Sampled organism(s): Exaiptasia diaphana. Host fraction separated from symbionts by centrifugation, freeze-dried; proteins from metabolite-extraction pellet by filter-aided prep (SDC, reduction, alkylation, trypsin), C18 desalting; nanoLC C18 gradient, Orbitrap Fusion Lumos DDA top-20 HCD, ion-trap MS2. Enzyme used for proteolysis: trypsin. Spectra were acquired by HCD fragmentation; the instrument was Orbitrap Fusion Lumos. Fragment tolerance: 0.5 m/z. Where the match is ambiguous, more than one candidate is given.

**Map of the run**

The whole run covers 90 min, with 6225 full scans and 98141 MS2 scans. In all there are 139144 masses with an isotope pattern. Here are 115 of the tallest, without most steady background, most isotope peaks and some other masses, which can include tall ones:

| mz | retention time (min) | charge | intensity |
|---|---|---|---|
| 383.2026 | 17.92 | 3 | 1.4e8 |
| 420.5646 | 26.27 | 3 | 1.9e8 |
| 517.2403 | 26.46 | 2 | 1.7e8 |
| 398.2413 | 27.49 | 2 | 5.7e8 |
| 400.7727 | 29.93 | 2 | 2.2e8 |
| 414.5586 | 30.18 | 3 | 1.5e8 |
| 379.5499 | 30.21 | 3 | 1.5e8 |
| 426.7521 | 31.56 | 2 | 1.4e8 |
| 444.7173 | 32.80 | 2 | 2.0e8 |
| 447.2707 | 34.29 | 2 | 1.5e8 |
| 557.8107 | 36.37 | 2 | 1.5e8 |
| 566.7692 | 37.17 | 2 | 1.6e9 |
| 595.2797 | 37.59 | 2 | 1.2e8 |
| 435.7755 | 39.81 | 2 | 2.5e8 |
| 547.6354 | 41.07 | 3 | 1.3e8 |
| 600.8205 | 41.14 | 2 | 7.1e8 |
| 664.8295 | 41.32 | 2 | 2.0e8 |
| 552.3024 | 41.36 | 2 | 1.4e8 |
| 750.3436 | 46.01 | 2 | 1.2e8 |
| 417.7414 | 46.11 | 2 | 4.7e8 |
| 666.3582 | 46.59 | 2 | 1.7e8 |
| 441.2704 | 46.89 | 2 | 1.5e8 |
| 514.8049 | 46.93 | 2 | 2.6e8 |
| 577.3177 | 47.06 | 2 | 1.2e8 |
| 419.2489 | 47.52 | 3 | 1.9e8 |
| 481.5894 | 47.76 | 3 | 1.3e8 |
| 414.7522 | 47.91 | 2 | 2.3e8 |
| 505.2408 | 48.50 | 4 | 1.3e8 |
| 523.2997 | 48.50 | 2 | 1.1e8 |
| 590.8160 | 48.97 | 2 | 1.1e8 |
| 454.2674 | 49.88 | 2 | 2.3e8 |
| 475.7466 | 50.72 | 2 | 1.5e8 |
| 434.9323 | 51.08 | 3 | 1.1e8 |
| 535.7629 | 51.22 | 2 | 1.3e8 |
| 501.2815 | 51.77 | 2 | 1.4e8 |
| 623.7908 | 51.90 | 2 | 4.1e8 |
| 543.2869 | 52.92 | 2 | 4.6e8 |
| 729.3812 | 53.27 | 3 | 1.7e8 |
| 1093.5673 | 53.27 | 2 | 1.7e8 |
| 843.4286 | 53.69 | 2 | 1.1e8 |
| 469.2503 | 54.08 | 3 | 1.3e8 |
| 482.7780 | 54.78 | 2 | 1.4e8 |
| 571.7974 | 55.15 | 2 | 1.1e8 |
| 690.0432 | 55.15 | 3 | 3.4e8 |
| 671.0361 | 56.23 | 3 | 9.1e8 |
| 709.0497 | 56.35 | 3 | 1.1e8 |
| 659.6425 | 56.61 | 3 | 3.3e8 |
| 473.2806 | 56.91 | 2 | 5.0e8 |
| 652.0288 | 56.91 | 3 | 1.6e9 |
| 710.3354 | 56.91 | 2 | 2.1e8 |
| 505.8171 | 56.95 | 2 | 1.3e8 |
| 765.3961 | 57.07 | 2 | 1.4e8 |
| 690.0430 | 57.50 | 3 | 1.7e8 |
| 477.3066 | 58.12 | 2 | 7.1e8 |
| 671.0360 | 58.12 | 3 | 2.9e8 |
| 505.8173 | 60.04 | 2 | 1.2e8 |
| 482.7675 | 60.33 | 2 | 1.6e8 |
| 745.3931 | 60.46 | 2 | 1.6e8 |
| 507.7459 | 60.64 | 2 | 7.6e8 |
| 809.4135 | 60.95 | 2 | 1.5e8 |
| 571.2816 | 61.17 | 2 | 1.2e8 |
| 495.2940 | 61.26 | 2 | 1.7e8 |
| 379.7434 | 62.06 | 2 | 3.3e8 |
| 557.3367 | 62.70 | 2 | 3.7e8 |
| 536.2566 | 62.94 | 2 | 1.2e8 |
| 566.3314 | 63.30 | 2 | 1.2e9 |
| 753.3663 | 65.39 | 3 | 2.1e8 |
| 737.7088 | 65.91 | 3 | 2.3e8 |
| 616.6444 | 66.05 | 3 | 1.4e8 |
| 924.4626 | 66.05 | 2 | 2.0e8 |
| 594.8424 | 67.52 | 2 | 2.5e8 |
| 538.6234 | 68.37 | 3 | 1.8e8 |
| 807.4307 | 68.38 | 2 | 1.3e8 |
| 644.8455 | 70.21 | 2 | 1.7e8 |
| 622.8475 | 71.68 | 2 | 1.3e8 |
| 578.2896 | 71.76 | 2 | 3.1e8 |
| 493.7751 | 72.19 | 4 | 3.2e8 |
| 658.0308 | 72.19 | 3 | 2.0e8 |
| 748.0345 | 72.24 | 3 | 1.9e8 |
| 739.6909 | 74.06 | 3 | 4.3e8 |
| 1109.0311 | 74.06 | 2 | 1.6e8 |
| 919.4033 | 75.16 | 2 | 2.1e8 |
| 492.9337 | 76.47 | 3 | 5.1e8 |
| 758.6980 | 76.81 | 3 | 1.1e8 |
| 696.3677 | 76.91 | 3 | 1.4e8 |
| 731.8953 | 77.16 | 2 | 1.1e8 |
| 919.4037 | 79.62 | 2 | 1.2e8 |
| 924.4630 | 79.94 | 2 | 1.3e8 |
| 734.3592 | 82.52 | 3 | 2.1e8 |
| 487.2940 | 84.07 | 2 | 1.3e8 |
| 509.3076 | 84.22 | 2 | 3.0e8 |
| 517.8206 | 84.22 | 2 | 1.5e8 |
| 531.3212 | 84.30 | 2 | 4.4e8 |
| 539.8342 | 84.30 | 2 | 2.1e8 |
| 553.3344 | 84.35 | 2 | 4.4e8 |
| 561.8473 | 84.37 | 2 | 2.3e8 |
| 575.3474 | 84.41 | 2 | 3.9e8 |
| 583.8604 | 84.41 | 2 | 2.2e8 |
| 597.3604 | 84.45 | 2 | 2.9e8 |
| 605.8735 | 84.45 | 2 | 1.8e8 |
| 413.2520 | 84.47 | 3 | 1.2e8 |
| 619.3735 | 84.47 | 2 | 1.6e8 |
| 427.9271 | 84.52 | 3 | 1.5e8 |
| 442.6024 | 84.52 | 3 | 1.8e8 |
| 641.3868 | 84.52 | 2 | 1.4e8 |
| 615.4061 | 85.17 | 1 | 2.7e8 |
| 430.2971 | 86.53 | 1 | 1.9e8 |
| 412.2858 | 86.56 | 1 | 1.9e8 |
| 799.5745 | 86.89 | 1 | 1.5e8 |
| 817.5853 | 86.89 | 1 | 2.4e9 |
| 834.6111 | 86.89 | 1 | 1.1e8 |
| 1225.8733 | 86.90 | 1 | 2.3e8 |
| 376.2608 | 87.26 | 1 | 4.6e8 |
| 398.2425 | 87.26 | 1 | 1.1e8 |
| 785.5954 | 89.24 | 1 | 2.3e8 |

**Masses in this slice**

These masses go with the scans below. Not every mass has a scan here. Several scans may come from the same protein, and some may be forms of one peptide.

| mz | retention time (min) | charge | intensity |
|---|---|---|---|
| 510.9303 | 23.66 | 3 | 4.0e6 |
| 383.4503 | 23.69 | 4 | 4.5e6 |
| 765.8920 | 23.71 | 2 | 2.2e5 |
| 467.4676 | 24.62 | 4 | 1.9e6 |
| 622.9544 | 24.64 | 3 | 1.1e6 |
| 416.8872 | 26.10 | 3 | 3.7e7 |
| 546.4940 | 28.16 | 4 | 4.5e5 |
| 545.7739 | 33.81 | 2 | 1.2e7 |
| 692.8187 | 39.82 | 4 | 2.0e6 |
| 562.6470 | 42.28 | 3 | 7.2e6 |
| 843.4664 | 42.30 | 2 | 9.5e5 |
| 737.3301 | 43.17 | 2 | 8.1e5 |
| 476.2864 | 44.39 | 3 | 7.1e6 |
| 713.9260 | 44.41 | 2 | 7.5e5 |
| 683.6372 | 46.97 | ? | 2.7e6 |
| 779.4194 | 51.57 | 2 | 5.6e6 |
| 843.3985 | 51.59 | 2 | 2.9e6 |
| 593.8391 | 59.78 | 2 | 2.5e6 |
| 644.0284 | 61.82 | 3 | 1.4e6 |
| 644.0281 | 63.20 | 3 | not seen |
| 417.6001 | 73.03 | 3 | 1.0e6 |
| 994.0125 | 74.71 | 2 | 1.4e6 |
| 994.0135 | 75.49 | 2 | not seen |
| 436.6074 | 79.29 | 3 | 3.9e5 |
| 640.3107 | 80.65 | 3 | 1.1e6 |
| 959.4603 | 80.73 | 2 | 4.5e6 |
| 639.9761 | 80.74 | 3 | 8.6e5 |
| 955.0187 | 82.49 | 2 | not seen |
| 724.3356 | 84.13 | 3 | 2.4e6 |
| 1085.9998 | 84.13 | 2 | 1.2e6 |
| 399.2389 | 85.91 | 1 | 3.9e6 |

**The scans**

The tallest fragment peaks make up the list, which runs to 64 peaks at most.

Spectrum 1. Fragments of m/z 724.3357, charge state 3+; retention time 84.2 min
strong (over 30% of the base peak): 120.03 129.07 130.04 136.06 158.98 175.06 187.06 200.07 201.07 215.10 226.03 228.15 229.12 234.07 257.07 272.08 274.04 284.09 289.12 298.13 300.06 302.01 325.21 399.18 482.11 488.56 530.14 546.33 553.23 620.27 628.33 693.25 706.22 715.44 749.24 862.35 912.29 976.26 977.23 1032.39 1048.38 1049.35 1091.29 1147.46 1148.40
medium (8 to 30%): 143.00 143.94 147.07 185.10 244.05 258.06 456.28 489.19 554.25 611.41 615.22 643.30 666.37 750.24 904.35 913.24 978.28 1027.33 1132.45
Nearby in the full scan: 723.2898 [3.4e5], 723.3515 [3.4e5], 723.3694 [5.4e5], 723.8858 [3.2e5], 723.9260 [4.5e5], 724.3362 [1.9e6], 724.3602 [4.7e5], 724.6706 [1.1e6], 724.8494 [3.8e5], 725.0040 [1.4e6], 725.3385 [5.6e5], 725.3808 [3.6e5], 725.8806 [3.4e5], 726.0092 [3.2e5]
First choice: DWLDIPQVLDPADM(ox)C(cam)NPR
Chance of being right: 99%
Source protein: Calponin-homology (CH) domain-containing protein (A0A913WYH0)
Labelled peaks:
| m/z | ion |
|---|---|
| 175.06 | y1 |
| 272.08 | y2 |
| 693.25 | y5 |
| 976.26 | y8 |
| 1091.29 | y9 |
| 546.33 | y9++ |
| 302.01 | b2 |
| 530.14 | b4 |
| 643.30 | b5 |
| 274.04 | a2 |
| 615.22 | a5 |
| 158.98 | immonium W |
| 977.23 | y8 iso1 |

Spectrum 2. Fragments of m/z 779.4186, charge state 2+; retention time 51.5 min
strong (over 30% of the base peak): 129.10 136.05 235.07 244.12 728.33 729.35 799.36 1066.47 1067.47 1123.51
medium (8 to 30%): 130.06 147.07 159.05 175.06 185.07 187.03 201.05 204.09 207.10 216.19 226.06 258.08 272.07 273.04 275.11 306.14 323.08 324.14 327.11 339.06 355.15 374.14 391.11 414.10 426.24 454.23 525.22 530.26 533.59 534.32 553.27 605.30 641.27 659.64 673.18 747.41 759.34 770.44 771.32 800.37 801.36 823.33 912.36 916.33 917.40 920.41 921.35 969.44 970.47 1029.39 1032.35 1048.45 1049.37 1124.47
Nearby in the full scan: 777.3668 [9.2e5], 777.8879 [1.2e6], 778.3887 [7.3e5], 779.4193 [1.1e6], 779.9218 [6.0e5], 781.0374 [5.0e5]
First choice: AYAEGPGLAPTGVVAGK
Chance of being right: 99%
Source protein: Calponin-homology (CH) domain-containing protein (A0A913WYH0)
Labelled peaks:
| m/z | ion |
|---|---|
| 147.07 | y1 |
| 204.09 | y2 |
| 275.11 | y3 |
| 374.14 | y4 |
| 530.26 | y6 |
| 728.33 | y8 |
| 799.36 | y9 |
| 912.36 | y10 |
| 969.44 | y11 |
| 1066.47 | y12 |
| 1123.51 | y13 |
| 235.07 | b2 |
| 306.14 | b3 |
| 759.34 | b8 |
| 129.10 | y1-H2O |
| 187.03 | y2-NH3 |
| 258.08 | y3-NH3 |
| 207.10 | a2 |
| 770.44 | precursor-H2O++ |
| 136.05 | immonium Y |
| 729.35 | y8 iso1 |
| 800.37 | y9 iso1 |
| 970.47 | y11 iso1 |
| 1067.47 | y12 iso1 |
| 1124.47 | y13 iso1 |

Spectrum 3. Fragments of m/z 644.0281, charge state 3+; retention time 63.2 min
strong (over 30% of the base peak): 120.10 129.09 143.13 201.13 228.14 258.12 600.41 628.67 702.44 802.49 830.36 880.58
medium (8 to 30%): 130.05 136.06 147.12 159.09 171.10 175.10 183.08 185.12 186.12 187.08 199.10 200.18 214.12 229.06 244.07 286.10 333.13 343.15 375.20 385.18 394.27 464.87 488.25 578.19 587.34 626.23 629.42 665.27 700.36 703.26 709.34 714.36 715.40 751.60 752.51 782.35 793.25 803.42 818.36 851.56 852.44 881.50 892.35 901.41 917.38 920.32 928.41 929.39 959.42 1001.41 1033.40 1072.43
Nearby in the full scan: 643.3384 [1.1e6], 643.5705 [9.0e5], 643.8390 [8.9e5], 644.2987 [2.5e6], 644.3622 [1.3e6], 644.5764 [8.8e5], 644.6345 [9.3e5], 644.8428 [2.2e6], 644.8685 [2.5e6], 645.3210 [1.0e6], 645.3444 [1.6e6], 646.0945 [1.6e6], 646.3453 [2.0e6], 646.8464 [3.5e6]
First choice: (cam)-LGVTVFGPGKVEQEVSVK
Chance of being right: 85%
Source protein: Calponin-homology (CH) domain-containing protein (A0A913WYH0)
Labelled peaks:
| m/z | ion |
|---|---|
| 147.12 | y1 |
| 333.13 | y3 |
| 818.36 | y7 |
| 917.38 | y8 |
| 600.41 | y11++ |
| 628.67 | y12++ |
| 702.44 | y13++ |
| 802.49 | y15++ |
| 880.58 | y17++ |
| 171.10 | b1 |
| 228.14 | b2 |
| 892.35 | b17++ |
| 129.09 | y1-H2O |
| 143.13 | a1 |
| 200.18 | a2 |
| 120.10 | immonium F |

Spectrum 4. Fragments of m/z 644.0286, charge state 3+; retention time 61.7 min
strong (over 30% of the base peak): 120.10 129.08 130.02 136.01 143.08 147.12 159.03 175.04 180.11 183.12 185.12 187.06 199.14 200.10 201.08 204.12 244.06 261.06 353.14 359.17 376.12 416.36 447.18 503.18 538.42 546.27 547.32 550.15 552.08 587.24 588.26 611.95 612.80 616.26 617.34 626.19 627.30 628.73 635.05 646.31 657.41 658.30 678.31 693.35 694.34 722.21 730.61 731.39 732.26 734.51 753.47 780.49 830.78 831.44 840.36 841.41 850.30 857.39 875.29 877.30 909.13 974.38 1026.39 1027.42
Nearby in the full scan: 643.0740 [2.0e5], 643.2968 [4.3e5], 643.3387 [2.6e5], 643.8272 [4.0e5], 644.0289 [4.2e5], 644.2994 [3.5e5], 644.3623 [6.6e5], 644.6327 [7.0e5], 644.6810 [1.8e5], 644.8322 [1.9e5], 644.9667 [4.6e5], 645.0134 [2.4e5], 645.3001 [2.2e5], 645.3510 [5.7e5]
First choice: LGVTVFGPGKVE(cam)QEVSVK
Chance of being right: 35%
Lower-ranked matches: LGVTVFGPGKVEQE(cam)VSVK [35%]
The doubt is over which residue is modified.
Source protein: Calponin-homology (CH) domain-containing protein (A0A913WYH0), if the peptide is right
Labelled peaks for the first candidate:
| m/z | ion |
|---|---|
| 147.12 | y1 |
| 875.29 | y7 |
| 974.38 | y8 |
| 552.08 | y9++ |
| 628.73 | y11++ |
| 657.41 | y12++ |
| 731.39 | y13++ |
| 780.49 | y14++ |
| 831.44 | y15++ |
| 909.13 | y17++ |
| 617.34 | b6 |
| 143.08 | a2 |
| 120.10 | immonium F |

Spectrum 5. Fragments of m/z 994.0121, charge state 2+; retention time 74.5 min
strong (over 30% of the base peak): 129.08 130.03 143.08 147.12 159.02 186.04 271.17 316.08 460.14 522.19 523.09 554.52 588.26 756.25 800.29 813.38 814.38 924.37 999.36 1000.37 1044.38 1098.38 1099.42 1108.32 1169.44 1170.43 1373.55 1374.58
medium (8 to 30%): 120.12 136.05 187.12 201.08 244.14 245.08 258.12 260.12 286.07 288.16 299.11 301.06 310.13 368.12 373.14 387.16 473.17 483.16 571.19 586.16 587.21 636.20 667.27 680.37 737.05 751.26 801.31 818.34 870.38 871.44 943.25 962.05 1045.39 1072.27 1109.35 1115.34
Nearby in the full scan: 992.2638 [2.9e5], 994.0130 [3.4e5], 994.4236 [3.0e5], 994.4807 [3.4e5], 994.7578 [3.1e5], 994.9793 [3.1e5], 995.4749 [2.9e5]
First choice: GAGIDSLGFAVE(cam)GPAQAEIK
Chance of being right: 70%
Source protein: Calponin-homology (CH) domain-containing protein (A0A913WYH0), if the peptide is right
Labelled peaks:
| m/z | ion |
|---|---|
| 147.12 | y1 |
| 260.12 | y2 |
| 460.14 | y4 |
| 588.26 | y5 |
| 756.25 | y7 |
| 813.38 | y8 |
| 999.36 | y9 |
| 1098.38 | y10 |
| 1169.44 | y11 |
| 1373.55 | y13 |
| 129.08 | b2 |
| 186.04 | b3 |
| 299.11 | b4 |
| 818.34 | b9 |
| 571.19 | y5-NH3 |
| 483.16 | b6-H2O |
| 800.29 | b9-H2O |
| 473.17 | a6 |
| 586.16 | a7 |
| 120.12 | immonium F |
| 814.38 | y8 iso1 |
| 1000.37 | y9 iso1 |
| 1099.42 | y10 iso1 |
| 1170.43 | y11 iso1 |
| 1374.58 | y13 iso1 |

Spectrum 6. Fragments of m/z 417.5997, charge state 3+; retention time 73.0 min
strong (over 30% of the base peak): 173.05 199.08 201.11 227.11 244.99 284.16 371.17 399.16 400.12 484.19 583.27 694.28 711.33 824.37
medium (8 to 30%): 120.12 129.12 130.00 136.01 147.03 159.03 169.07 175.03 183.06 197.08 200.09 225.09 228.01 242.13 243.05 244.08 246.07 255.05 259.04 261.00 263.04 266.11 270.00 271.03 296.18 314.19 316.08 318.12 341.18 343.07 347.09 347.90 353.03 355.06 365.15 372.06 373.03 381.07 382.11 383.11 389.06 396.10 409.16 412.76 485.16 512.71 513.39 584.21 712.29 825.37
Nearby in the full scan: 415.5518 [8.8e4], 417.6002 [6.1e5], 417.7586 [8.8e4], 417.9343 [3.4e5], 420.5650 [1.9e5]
First choice: LISLLQVLSHK
Chance of being right: 99%
Source protein: Calponin-homology (CH) domain-containing protein (A0A913WYH0)
Labelled peaks:
| m/z | ion |
|---|---|
| 147.03 | y1 |
| 284.16 | y2 |
| 371.17 | y3 |
| 484.19 | y4 |
| 583.27 | y5 |
| 711.33 | y6 |
| 824.37 | y7 |
| 412.76 | y7++ |
| 512.71 | y9++ |
| 227.11 | b2 |
| 314.19 | b3 |
| 266.11 | y2-H2O |
| 199.08 | a2 |
| 485.16 | y4 iso1 |
| 584.21 | y5 iso1 |
| 712.29 | y6 iso1 |
| 825.37 | y7 iso1 |

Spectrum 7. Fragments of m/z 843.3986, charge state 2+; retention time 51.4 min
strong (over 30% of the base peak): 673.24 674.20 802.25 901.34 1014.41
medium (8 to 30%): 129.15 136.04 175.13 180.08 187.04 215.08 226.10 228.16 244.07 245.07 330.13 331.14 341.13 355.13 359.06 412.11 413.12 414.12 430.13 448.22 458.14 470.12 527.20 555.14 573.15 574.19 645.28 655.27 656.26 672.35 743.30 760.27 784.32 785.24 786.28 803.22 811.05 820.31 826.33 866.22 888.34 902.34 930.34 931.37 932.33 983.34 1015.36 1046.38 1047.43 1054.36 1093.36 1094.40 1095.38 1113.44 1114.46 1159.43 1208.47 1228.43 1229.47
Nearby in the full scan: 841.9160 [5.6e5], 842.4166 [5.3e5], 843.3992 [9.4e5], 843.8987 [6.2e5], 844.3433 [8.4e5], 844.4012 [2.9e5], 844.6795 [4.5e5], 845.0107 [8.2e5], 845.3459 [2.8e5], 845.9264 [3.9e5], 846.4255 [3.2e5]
First choice: GGEDVDVIVEPQEDGK
Chance of being right: 99%
Source protein: Calponin-homology (CH) domain-containing protein (A0A913WYH0)
Labelled peaks:
| m/z | ion |
|---|---|
| 448.22 | y4 |
| 673.24 | y6 |
| 802.25 | y7 |
| 901.34 | y8 |
| 1014.41 | y9 |
| 1113.44 | y10 |
| 1228.43 | y11 |
| 244.07 | b3 |
| 359.06 | b4 |
| 458.14 | b5 |
| 573.15 | b6 |
| 672.35 | b7 |
| 187.04 | y2-NH3 |
| 784.32 | y7-H2O |
| 226.10 | b3-H2O |
| 341.13 | b4-H2O |
| 555.14 | b6-H2O |
| 331.14 | a4 |
| 430.13 | a5 or y4-H2O |
| 655.27 | y6-H2O or y12-H2O++ |
| 674.20 | y6 iso1 |
| 803.22 | y7 iso1 |
| 902.34 | y8 iso1 |
| 1015.36 | y9 iso1 |
| 1114.46 | y10 iso1 |
| 1229.47 | y11 iso1 |

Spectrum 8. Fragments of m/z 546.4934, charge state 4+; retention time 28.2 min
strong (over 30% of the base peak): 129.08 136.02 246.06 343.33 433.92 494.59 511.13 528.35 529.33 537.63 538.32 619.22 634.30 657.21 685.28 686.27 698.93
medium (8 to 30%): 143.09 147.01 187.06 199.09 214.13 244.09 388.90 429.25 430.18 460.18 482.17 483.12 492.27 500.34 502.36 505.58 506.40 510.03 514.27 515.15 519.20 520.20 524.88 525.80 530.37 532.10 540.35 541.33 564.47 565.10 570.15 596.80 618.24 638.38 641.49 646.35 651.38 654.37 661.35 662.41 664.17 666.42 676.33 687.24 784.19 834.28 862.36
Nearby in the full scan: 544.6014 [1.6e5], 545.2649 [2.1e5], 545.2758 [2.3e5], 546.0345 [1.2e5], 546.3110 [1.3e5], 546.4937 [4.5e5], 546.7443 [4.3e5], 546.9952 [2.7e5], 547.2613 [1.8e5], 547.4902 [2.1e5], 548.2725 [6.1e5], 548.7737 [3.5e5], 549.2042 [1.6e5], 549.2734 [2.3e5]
First choice: DNDDHTYSC(cam)QYVPQKQGK
Chance of being right: 99%
Source protein: Calponin-homology (CH) domain-containing protein (A0A913WYH0)
Labelled peaks:
| m/z | ion |
|---|---|
| 147.01 | y1 |
| 685.28 | y6 |
| 343.33 | y6++ |
| 538.32 | y9++ |
| 129.08 | y1-H2O |
| 187.06 | y2-NH3 |
| 460.18 | b4 or y4 |
| 618.24 | y10++ or b15+++ |
| 862.36 | b14++ or y14++ |
| 136.02 | immonium Y |
| 686.27 | y6 iso1 |

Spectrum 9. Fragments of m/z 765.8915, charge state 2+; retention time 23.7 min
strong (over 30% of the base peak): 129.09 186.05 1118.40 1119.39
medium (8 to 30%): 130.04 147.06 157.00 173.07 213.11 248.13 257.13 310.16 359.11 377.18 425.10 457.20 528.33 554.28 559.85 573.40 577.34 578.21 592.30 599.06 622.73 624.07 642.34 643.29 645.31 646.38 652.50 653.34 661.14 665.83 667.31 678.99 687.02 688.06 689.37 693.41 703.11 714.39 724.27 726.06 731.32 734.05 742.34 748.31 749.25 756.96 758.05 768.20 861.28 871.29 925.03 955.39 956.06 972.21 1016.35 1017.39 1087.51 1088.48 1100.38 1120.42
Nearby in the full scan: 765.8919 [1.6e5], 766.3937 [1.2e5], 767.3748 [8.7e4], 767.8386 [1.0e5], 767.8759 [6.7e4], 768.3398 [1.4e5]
First choice: GVAGKPC(cam)HFTVETK
Chance of being right: 99%
Source protein: Calponin-homology (CH) domain-containing protein (A0A913WYH0)
Labelled peaks:
| m/z | ion |
|---|---|
| 147.06 | y1 |
| 248.13 | y2 |
| 377.18 | y3 |
| 577.34 | y5 |
| 724.27 | y6 |
| 861.28 | y7 |
| 1118.40 | y9 |
| 559.85 | y9++ |
| 157.00 | b2 |
| 359.11 | y3-H2O |
| 129.09 | a2 |
| 257.13 | a4 |
| 756.96 | precursor-H2O++ |
| 1119.39 | y9 iso1 |

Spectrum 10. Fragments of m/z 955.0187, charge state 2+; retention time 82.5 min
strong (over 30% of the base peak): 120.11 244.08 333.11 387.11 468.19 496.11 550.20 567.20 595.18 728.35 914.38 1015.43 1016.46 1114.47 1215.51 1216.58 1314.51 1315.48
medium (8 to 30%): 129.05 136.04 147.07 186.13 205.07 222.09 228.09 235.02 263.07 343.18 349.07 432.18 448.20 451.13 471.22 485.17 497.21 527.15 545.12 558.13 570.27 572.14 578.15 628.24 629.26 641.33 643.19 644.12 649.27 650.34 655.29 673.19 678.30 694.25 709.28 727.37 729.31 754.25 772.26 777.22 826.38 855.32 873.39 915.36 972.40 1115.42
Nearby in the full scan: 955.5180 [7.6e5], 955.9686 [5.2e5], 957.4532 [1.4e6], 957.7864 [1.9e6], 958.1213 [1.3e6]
First choice: FGQYVVTVTWSAVQVPK
Chance of being right: 99%
Source protein: Calponin-homology (CH) domain-containing protein (A0A913WYH0)
Labelled peaks:
| m/z | ion |
|---|---|
| 147.07 | y1 |
| 244.08 | y2 |
| 343.18 | y3 |
| 471.22 | y4 |
| 570.27 | y5 |
| 641.33 | y6 |
| 728.35 | y7 |
| 914.38 | y8 |
| 1015.43 | y9 |
| 1114.47 | y10 |
| 1215.51 | y11 |
| 1314.51 | y12 |
| 205.07 | b2 |
| 333.11 | b3 |
| 496.11 | b4 |
| 595.18 | b5 |
| 694.25 | b6 |
| 129.05 | y1-H2O |
| 578.15 | b5-NH3 |
| 777.22 | b7-H2O |
| 567.20 | a5 |
| 136.04 | immonium Y |
| 497.21 | b4 iso1 |
| 729.31 | y7 iso1 |
| 915.36 | y8 iso1 |
| 1016.46 | y9 iso1 |
| 1115.42 | y10 iso1 |
| 1216.58 | y11 iso1 |
| 1315.48 | y12 iso1 |

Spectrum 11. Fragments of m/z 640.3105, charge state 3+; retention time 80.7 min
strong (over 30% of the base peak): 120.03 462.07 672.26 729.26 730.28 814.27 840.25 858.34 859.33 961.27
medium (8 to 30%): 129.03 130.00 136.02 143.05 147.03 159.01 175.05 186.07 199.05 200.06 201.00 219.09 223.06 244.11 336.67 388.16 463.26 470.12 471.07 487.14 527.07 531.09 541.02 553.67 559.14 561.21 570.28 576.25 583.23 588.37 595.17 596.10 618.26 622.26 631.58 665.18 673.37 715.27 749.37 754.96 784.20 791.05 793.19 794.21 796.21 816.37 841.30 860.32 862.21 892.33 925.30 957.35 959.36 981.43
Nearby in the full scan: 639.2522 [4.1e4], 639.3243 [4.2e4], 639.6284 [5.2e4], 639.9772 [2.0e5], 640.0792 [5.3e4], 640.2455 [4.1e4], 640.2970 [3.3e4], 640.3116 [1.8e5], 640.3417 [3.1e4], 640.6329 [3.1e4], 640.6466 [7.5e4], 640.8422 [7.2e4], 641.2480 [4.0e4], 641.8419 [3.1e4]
First choice: GAGDGELDVFVEGPLGEEK selected as M+1
Chance of being right: 99%
Source protein: Calponin-homology (CH) domain-containing protein (A0A913WYH0)
Labelled peaks:
| m/z | ion |
|---|---|
| 147.03 | y1 |
| 462.07 | y4 |
| 672.26 | y6 |
| 336.67 | y6++ |
| 729.26 | y7 |
| 858.34 | y8 |
| 957.35 | y9 |
| 129.03 | b2 |
| 186.07 | b3 |
| 487.14 | b6 |
| 715.27 | b8 |
| 814.27 | b9 |
| 961.27 | b10 |
| 595.17 | b12++ |
| 120.03 | immonium F |
| 673.37 | y6 iso1 |
| 730.28 | y7 iso1 |
| 859.33 | y8 iso1 |

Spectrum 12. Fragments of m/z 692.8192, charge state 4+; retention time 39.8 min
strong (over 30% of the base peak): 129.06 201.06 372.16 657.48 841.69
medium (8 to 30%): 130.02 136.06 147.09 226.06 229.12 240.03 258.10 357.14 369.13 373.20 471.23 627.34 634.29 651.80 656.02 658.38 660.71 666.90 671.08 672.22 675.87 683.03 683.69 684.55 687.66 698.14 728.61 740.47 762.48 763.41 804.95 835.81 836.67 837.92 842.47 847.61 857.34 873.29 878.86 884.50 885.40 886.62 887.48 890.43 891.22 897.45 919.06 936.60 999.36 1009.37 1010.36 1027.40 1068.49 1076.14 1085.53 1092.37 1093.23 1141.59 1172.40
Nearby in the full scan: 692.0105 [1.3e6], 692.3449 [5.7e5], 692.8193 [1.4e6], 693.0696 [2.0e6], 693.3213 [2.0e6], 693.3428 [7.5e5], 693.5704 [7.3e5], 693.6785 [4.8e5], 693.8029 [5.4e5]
First choice: VEQEVSVKDNDDHTYSC(cam)QYVPQK
Chance of being right: 99%
Source protein: Calponin-homology (CH) domain-containing protein (A0A913WYH0)
Labelled peaks:
| m/z | ion |
|---|---|
| 147.09 | y1 |
| 372.16 | y3 |
| 471.23 | y4 |
| 634.29 | y5 |
| 762.48 | y6 |
| 1009.37 | y8 |
| 1172.40 | y9 |
| 999.36 | y16++ |
| 666.90 | y16+++ |
| 1092.37 | y18++ |
| 804.95 | y20+++ |
| 229.12 | b2 |
| 357.14 | b3 |
| 672.22 | b6 |
| 129.06 | y1-H2O |
| 258.10 | y2-NH3 |
| 201.06 | a2 |
| 136.06 | immonium Y |
| 373.20 | y3 iso1 |
| 1010.36 | y8 iso1 |

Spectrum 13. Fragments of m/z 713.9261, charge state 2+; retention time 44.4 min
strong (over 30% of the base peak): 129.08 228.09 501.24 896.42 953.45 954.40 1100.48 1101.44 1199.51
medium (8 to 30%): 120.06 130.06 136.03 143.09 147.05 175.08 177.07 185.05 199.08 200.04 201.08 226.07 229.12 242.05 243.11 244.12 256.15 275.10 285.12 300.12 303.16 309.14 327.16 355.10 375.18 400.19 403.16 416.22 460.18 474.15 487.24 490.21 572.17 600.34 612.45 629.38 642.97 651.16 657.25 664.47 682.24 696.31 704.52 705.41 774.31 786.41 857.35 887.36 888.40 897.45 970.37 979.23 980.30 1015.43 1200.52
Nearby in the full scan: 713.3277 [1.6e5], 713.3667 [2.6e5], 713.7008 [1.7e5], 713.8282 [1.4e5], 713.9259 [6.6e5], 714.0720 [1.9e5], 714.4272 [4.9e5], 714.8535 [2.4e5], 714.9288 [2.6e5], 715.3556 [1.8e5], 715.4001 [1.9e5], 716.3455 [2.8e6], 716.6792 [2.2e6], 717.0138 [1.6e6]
First choice: VKVFGPGIQPTGVK
Chance of being right: 99%
Source protein: Calponin-homology (CH) domain-containing protein (A0A913WYH0)
Labelled peaks:
| m/z | ion |
|---|---|
| 147.05 | y1 |
| 303.16 | y3 |
| 501.24 | y5 |
| 629.38 | y6 |
| 896.42 | y9 |
| 953.45 | y10 |
| 1100.48 | y11 |
| 1199.51 | y12 |
| 664.47 | y13++ |
| 228.09 | b2 |
| 327.16 | b3 |
| 474.15 | b4 |
| 129.08 | y1-H2O |
| 285.12 | y3-H2O |
| 309.14 | b3-H2O |
| 200.04 | a2 |
| 600.34 | a6 or y12++ |
| 120.06 | immonium F |
| 897.45 | y9 iso1 |
| 954.40 | y10 iso1 |
| 1101.44 | y11 iso1 |
| 1200.52 | y12 iso1 |

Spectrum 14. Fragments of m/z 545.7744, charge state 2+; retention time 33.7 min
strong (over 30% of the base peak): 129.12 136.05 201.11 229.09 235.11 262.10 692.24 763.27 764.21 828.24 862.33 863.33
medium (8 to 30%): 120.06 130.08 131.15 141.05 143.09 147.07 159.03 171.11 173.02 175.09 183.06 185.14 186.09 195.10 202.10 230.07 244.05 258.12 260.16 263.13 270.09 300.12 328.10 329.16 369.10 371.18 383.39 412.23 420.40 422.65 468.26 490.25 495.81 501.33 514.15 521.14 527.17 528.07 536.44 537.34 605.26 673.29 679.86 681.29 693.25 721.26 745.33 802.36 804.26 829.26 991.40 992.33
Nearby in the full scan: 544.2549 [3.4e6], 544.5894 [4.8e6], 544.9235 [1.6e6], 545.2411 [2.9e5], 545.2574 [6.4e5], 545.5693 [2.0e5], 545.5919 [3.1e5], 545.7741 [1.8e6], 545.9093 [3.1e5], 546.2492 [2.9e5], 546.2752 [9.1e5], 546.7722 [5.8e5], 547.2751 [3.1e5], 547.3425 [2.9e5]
First choice: VEVASDLDSR
Chance of being right: 99%
Source protein: Calponin-homology (CH) domain-containing protein (A0A913WYH0)
Labelled peaks:
| m/z | ion |
|---|---|
| 175.09 | y1 |
| 262.10 | y2 |
| 490.25 | y4 |
| 605.26 | y5 |
| 692.24 | y6 |
| 763.27 | y7 |
| 862.33 | y8 |
| 991.40 | y9 |
| 229.09 | b2 |
| 328.10 | b3 |
| 244.05 | y2-H2O |
| 745.33 | y7-H2O |
| 468.26 | b5-H2O |
| 201.11 | a2 |
| 300.12 | a3 |
| 371.18 | a4 |
| 693.25 | y6 iso1 |
| 764.21 | y7 iso1 |
| 863.33 | y8 iso1 |
| 992.33 | y9 iso1 |

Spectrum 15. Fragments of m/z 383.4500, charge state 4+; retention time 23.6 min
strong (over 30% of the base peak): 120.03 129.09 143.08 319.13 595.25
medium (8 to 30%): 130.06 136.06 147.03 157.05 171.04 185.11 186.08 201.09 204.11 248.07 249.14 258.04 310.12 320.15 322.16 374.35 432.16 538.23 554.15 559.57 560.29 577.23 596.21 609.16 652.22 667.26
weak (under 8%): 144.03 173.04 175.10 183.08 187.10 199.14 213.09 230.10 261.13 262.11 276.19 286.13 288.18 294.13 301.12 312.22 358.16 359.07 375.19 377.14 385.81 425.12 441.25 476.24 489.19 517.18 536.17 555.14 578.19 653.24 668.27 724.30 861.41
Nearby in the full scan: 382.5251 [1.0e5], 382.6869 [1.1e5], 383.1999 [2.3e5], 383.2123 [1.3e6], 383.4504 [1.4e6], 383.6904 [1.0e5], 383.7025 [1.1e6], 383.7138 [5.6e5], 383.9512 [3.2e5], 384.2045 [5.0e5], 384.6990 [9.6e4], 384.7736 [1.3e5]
The same neutral mass as scan 9, at another charge and at about the same time. Recurring here: scan 9's b2, y1, y2, y3, y5, y6, y7 and y9++.
First choice: GVAGKPC(cam)HFTVETK
Chance of being right: 99%
Source protein: Calponin-homology (CH) domain-containing protein (A0A913WYH0)
Labelled peaks:
| m/z | ion |
|---|---|
| 147.03 | y1 |
| 248.07 | y2 |
| 377.14 | y3 |
| 476.24 | y4 |
| 577.23 | y5 |
| 724.30 | y6 |
| 861.41 | y7 |
| 559.57 | y9++ |
| 157.05 | b2 |
| 143.08 | b4++ |
| 319.13 | b9+++ |
| 230.10 | y2-H2O |
| 129.09 | a2 or y1-H2O |
| 652.22 | y11++ or b7-H2O |
| 120.03 | immonium F |
| 578.19 | y5 iso1 |

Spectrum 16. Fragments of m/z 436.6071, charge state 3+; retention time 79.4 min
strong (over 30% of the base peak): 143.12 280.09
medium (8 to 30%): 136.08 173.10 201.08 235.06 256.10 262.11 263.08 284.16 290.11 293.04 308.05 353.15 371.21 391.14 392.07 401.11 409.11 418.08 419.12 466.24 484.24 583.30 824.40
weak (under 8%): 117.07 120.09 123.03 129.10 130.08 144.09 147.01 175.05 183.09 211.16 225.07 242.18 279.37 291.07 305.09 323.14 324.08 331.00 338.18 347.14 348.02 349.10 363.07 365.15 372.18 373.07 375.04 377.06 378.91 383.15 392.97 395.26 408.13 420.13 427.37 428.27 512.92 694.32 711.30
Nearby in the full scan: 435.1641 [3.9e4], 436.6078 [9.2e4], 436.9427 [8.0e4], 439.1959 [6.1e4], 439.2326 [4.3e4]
Relative to scan 6, this peptide measures about 57.02 Da heavier. The peaks in common include that scan's y1, y5 and y6.
First choice: (cam)-LISLLQVLSHK
Chance of being right: 70%
Source protein: Calponin-homology (CH) domain-containing protein (A0A913WYH0), if the peptide is right
Labelled peaks:
| m/z | ion |
|---|---|
| 147.01 | y1 |
| 583.30 | y5 |
| 711.30 | y6 |
| 129.10 | y1-H2O |
| 290.11 | b5-H2O++ |
| 143.12 | a1 |
| 256.10 | a2 |
| 284.16 | y2 or b2 |
| 353.15 | b3-H2O or y3-H2O |
| 371.21 | b3 or y3 |
| 466.24 | b4-H2O or y4-H2O |
| 484.24 | y4 or b4 |
| 824.40 | y7 or b7 |

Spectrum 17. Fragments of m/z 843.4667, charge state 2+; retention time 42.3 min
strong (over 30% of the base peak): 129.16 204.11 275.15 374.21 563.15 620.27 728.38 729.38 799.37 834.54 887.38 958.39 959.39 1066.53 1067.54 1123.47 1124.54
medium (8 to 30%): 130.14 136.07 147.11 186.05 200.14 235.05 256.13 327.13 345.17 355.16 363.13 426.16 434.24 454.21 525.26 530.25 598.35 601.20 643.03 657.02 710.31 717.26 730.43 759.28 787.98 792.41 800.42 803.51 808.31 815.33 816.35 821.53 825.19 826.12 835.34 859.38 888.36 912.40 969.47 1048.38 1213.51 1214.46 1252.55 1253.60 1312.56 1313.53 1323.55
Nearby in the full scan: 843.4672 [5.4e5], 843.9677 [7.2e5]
Against scan 2, the neutral mass is about 128.10 Da heavier. The peaks in common include scan 2's y4, y6, y8, y9, y10, y11, y12 and y13. Moved by the same mass: scan 2's b2 to 363.13 (b3 here), b3 to 434.24 (b4 here), b8 to 887.38 (b9 here).
First choice: KAYAEGPGLAPTGVVAGK
Chance of being right: 99%
Source protein: Calponin-homology (CH) domain-containing protein (A0A913WYH0)
Labelled peaks:
| m/z | ion |
|---|---|
| 147.11 | y1 |
| 204.11 | y2 |
| 275.15 | y3 |
| 374.21 | y4 |
| 530.25 | y6 |
| 728.38 | y8 |
| 799.37 | y9 |
| 912.40 | y10 |
| 969.47 | y11 |
| 1066.53 | y12 |
| 1123.47 | y13 |
| 1252.55 | y14 |
| 1323.55 | y15 |
| 200.14 | b2 |
| 363.13 | b3 |
| 434.24 | b4 |
| 563.15 | b5 |
| 620.27 | b6 |
| 717.26 | b7 |
| 887.38 | b9 |
| 958.39 | b10 |
| 1213.51 | b13 |
| 1312.56 | b14 |
| 186.05 | y2-H2O |
| 710.31 | y8-H2O |
| 345.17 | b3-H2O |
| 859.38 | a9 |
| 834.54 | precursor-H2O++ |
| 136.07 | immonium Y |
| 729.38 | y8 iso1 |
| 800.42 | y9 iso1 |
| 888.36 | b9 iso1 |
| 959.39 | b10 iso1 |
| 1067.54 | y12 iso1 |
| 1124.54 | y13 iso1 |
| 1214.46 | b13 iso1 |
| 1253.60 | y14 iso1 |
| 1313.53 | b14 iso1 |

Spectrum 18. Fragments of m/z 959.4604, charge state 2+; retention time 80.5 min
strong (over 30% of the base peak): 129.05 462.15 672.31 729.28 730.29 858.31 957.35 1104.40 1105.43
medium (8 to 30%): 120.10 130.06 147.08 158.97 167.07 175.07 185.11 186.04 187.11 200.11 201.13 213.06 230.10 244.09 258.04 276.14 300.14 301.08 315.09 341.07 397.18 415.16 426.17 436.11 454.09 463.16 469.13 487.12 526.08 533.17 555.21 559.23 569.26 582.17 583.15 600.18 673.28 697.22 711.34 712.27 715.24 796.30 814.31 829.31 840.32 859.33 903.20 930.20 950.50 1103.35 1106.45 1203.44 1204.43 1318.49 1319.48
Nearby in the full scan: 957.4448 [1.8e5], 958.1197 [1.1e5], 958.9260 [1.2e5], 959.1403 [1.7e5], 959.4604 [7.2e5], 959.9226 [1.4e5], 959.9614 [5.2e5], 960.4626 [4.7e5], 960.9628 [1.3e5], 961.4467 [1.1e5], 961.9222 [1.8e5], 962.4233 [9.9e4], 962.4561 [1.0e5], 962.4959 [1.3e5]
First choice: GAGDGELDVFVEGPLGEEK
Chance of being right: 99%
Source protein: Calponin-homology (CH) domain-containing protein (A0A913WYH0)
Labelled peaks:
| m/z | ion |
|---|---|
| 147.08 | y1 |
| 276.14 | y2 |
| 462.15 | y4 |
| 672.31 | y6 |
| 729.28 | y7 |
| 858.31 | y8 |
| 957.35 | y9 |
| 1104.40 | y10 |
| 1203.44 | y11 |
| 1318.49 | y12 |
| 186.04 | b3 |
| 301.08 | b4 |
| 487.12 | b6 |
| 600.18 | b7 |
| 715.24 | b8 |
| 814.31 | b9 |
| 258.04 | y2-H2O |
| 711.34 | y7-H2O |
| 840.32 | y8-H2O |
| 469.13 | b6-H2O |
| 582.17 | b7-H2O |
| 697.22 | b8-H2O |
| 796.30 | b9-H2O |
| 129.05 | b2 or y1-H2O |
| 950.50 | precursor-H2O++ |
| 120.10 | immonium F |
| 463.16 | y4 iso1 |
| 673.28 | y6 iso1 |
| 730.29 | y7 iso1 |
| 859.33 | y8 iso1 |
| 1105.43 | y10 iso1 |
| 1204.43 | y11 iso1 |
| 1319.48 | y12 iso1 |

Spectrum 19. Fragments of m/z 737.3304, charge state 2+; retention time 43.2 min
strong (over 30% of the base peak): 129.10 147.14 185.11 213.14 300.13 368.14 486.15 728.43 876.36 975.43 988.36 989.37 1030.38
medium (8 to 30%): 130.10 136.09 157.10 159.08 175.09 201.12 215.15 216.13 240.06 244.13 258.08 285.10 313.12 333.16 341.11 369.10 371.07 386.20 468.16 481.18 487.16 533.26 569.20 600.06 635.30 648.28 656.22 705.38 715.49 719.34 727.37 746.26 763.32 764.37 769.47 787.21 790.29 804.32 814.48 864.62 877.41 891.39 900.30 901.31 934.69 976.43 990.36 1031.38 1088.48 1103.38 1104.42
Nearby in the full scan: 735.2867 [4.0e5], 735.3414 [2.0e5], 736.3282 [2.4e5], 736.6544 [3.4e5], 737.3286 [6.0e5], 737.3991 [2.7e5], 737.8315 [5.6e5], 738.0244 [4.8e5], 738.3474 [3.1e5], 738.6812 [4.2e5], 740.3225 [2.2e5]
First choice: PDSADPTAADAEWK
Chance of being right: 99%
Source protein: Calponin-homology (CH) domain-containing protein (A0A913WYH0)
Labelled peaks:
| m/z | ion |
|---|---|
| 147.14 | y1 |
| 333.16 | y2 |
| 533.26 | y4 |
| 648.28 | y5 |
| 719.34 | y6 |
| 790.29 | y7 |
| 891.39 | y8 |
| 988.36 | y9 |
| 1103.38 | y10 |
| 213.14 | b2 |
| 300.13 | b3 |
| 371.07 | b4 |
| 486.15 | b5 |
| 129.10 | y1-H2O |
| 468.16 | b5-H2O |
| 185.11 | a2 |
| 727.37 | a8 |
| 728.43 | precursor-H2O++ |
| 159.08 | immonium W |
| 487.16 | b5 iso1 |
| 989.37 | y9 iso1 |
| 1104.42 | y10 iso1 |

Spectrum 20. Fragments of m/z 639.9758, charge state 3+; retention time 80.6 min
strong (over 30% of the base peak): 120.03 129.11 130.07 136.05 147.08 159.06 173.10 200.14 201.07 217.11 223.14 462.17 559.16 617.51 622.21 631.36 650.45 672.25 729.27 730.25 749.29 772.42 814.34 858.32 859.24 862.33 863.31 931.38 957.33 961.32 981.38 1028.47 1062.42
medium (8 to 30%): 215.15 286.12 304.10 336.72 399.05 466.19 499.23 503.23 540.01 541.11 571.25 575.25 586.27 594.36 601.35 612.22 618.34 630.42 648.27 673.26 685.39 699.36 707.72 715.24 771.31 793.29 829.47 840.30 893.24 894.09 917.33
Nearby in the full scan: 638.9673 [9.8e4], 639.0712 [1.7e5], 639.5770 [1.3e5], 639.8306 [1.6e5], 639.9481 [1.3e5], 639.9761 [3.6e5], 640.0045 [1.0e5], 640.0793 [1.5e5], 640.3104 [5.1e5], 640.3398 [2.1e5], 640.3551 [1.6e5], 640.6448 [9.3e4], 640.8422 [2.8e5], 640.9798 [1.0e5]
The same neutral mass as scan 18, at another charge and at about the same time. Shared peaks include that scan's b8, b9, y1, y4, y6, y7, y8 and y9.
First choice: GAGDGELDVFVEGPLGEEK
Chance of being right: 99%
Source protein: Calponin-homology (CH) domain-containing protein (A0A913WYH0)
Labelled peaks:
| m/z | ion |
|---|---|
| 147.08 | y1 |
| 462.17 | y4 |
| 575.25 | y5 |
| 672.25 | y6 |
| 336.72 | y6++ |
| 729.27 | y7 |
| 858.32 | y8 |
| 957.33 | y9 |
| 931.38 | y18++ |
| 715.24 | b8 |
| 814.34 | b9 |
| 961.32 | b10 |
| 840.30 | y8-H2O |
| 586.27 | b12-H2O++ |
| 129.11 | b2 or y1-H2O |
| 120.03 | immonium F |
| 730.25 | y7 iso1 |
| 859.24 | y8 iso1 |

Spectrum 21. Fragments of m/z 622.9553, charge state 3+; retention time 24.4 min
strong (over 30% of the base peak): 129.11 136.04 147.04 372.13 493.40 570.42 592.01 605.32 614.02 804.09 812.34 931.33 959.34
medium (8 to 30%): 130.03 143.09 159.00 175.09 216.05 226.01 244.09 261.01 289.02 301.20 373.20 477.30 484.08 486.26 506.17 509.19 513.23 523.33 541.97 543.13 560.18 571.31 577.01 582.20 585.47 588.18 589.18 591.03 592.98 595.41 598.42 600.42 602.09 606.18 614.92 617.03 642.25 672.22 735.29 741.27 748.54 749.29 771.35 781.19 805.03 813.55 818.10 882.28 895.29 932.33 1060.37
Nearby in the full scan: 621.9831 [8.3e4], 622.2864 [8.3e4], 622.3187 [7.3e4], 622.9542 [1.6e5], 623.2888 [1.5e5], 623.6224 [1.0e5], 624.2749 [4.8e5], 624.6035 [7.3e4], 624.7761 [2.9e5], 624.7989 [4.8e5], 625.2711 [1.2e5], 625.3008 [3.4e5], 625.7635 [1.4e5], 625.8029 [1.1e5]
First choice: NKQDGTYEC(cam)VYHPQK
Chance of being right: 99%
Source protein: Calponin-homology (CH) domain-containing protein (A0A913WYH0)
Labelled peaks:
| m/z | ion |
|---|---|
| 147.04 | y1 |
| 372.13 | y3 |
| 509.19 | y4 |
| 672.22 | y5 |
| 771.35 | y6 |
| 931.33 | y7 |
| 1060.37 | y8 |
| 486.26 | b4 |
| 598.42 | b10++ |
| 129.11 | y1-H2O |
| 226.01 | b2-NH3 |
| 748.54 | b12++ or y12++ |
| 617.03 | precursor-H2O+++ |
| 136.04 | immonium Y |
| 932.33 | y7 iso1 |

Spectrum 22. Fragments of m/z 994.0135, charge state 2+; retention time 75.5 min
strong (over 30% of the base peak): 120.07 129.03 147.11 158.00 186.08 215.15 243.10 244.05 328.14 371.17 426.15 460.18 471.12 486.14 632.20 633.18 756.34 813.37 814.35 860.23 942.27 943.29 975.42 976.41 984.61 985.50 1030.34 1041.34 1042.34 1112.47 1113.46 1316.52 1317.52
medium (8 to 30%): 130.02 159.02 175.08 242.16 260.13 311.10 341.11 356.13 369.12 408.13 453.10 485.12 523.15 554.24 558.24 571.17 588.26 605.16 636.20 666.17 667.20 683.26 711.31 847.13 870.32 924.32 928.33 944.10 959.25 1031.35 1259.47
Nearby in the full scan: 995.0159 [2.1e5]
First choice: (cam)-GAGIDSLGFAVEGPAQAEIK
Chance of being right: 55%
Source protein: Calponin-homology (CH) domain-containing protein (A0A913WYH0), if the peptide is right
Labelled peaks:
| m/z | ion |
|---|---|
| 147.11 | y1 |
| 260.13 | y2 |
| 460.18 | y4 |
| 588.26 | y5 |
| 756.34 | y7 |
| 813.37 | y8 |
| 942.27 | y9 |
| 1041.34 | y10 |
| 1112.47 | y11 |
| 1259.47 | y12 |
| 1316.52 | y13 |
| 186.08 | b2 |
| 243.10 | b3 |
| 356.13 | b4 |
| 471.12 | b5 |
| 558.24 | b6 |
| 129.03 | y1-H2O |
| 242.16 | y2-H2O |
| 571.17 | y5-NH3 |
| 924.32 | y9-H2O |
| 453.10 | b5-H2O |
| 928.33 | b10-H2O |
| 158.00 | a2 |
| 215.15 | a3 |
| 984.61 | precursor-H2O++ |
| 120.07 | immonium F |
| 814.35 | y8 iso1 |
| 943.29 | y9 iso1 |
| 1042.34 | y10 iso1 |
| 1113.46 | y11 iso1 |
| 1317.52 | y13 iso1 |

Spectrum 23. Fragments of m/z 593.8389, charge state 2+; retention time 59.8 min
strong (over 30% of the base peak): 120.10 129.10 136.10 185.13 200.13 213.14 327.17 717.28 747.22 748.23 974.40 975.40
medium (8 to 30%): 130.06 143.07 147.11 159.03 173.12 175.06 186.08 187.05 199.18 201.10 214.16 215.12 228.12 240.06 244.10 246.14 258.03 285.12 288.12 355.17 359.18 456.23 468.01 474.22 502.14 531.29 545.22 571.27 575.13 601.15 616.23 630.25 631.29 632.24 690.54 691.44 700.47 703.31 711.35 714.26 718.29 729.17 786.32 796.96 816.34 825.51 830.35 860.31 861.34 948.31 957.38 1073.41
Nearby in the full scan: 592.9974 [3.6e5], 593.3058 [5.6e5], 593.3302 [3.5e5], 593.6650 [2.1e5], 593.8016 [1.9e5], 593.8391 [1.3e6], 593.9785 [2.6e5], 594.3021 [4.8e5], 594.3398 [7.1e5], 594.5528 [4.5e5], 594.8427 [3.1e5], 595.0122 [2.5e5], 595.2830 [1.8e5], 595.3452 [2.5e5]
First choice: LVNIDASDIVK
Chance of being right: 99%
Source protein: Calponin-homology (CH) domain-containing protein (A0A913WYH0)
Labelled peaks:
| m/z | ion |
|---|---|
| 147.11 | y1 |
| 246.14 | y2 |
| 359.18 | y3 |
| 474.22 | y4 |
| 632.24 | y6 |
| 747.22 | y7 |
| 860.31 | y8 |
| 974.40 | y9 |
| 1073.41 | y10 |
| 213.14 | b2 |
| 327.17 | b3 |
| 129.10 | y1-H2O |
| 228.12 | y2-H2O |
| 456.23 | y4-H2O |
| 957.38 | y9-NH3 |
| 185.13 | a2 |
| 748.23 | y7 iso1 |
| 861.34 | y8 iso1 |
| 975.40 | y9 iso1 |

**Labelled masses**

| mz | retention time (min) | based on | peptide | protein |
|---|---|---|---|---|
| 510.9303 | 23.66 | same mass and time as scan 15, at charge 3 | GVAGKPC(cam)HFTVETK | Calponin-homology (CH) domain-containing protein (A0A913WYH0) |
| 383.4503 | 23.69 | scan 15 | GVAGKPC(cam)HFTVETK | Calponin-homology (CH) domain-containing protein (A0A913WYH0) |
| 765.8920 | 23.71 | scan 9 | GVAGKPC(cam)HFTVETK | Calponin-homology (CH) domain-containing protein (A0A913WYH0) |
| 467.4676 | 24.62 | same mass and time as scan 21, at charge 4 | NKQDGTYEC(cam)VYHPQK | Calponin-homology (CH) domain-containing protein (A0A913WYH0) |
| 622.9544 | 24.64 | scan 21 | NKQDGTYEC(cam)VYHPQK | Calponin-homology (CH) domain-containing protein (A0A913WYH0) |
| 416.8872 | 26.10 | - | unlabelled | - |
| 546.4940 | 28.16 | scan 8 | DNDDHTYSC(cam)QYVPQKQGK | Calponin-homology (CH) domain-containing protein (A0A913WYH0) |
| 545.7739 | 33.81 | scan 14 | VEVASDLDSR | Calponin-homology (CH) domain-containing protein (A0A913WYH0) |
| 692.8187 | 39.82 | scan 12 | VEQEVSVKDNDDHTYSC(cam)QYVPQK | Calponin-homology (CH) domain-containing protein (A0A913WYH0) |
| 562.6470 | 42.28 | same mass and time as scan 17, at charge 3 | KAYAEGPGLAPTGVVAGK | Calponin-homology (CH) domain-containing protein (A0A913WYH0) |
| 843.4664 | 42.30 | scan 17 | KAYAEGPGLAPTGVVAGK | Calponin-homology (CH) domain-containing protein (A0A913WYH0) |
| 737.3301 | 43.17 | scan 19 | PDSADPTAADAEWK | Calponin-homology (CH) domain-containing protein (A0A913WYH0) |
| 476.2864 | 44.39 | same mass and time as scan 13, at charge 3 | VKVFGPGIQPTGVK | Calponin-homology (CH) domain-containing protein (A0A913WYH0) |
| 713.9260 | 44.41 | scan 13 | VKVFGPGIQPTGVK | Calponin-homology (CH) domain-containing protein (A0A913WYH0) |
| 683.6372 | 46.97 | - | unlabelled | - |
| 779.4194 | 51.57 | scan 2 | AYAEGPGLAPTGVVAGK | Calponin-homology (CH) domain-containing protein (A0A913WYH0) |
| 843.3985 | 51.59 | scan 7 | GGEDVDVIVEPQEDGK | Calponin-homology (CH) domain-containing protein (A0A913WYH0) |
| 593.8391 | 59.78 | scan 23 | LVNIDASDIVK | Calponin-homology (CH) domain-containing protein (A0A913WYH0) |
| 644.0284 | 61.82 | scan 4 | LGVTVFGPGKVE(cam)QEVSVK (only a guess) | Calponin-homology (CH) domain-containing protein (A0A913WYH0), if the peptide is right |
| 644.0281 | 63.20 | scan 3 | (cam)-LGVTVFGPGKVEQEVSVK | Calponin-homology (CH) domain-containing protein (A0A913WYH0) |
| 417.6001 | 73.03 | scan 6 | LISLLQVLSHK | Calponin-homology (CH) domain-containing protein (A0A913WYH0) |
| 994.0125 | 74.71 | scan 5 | GAGIDSLGFAVE(cam)GPAQAEIK (uncertain) | Calponin-homology (CH) domain-containing protein (A0A913WYH0), if the peptide is right |
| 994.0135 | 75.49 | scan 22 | (cam)-GAGIDSLGFAVEGPAQAEIK (uncertain) | Calponin-homology (CH) domain-containing protein (A0A913WYH0), if the peptide is right |
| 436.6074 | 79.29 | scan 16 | (cam)-LISLLQVLSHK (uncertain) | Calponin-homology (CH) domain-containing protein (A0A913WYH0), if the peptide is right |
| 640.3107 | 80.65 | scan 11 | GAGDGELDVFVEGPLGEEK selected as M+1 | Calponin-homology (CH) domain-containing protein (A0A913WYH0) |
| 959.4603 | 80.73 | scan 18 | GAGDGELDVFVEGPLGEEK | Calponin-homology (CH) domain-containing protein (A0A913WYH0) |
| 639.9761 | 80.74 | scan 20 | GAGDGELDVFVEGPLGEEK | Calponin-homology (CH) domain-containing protein (A0A913WYH0) |
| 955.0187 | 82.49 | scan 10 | FGQYVVTVTWSAVQVPK | Calponin-homology (CH) domain-containing protein (A0A913WYH0) |
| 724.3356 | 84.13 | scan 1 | DWLDIPQVLDPADM(ox)C(cam)NPR | Calponin-homology (CH) domain-containing protein (A0A913WYH0) |
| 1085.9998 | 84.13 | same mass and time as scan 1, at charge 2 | DWLDIPQVLDPADM(ox)C(cam)NPR | Calponin-homology (CH) domain-containing protein (A0A913WYH0) |
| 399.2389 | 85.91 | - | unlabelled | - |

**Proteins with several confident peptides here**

- Scans 1, 2, 3, 6, 7, 8, 9, 10, 11, 12, 13, 14, 15, 17, 18, 19, 20, 21 and 23: 16 peptides of Calponin-homology (CH) domain-containing protein (A0A913WYH0). These scans cover residues 319-332, 367-377, 410-420, 526-543, 609-644, 663-690, 715-730, 775-788, 801-819, 824-855 and 881-894 of its 3233 residues. Scans 4, 5, 16 and 22 may belong here too.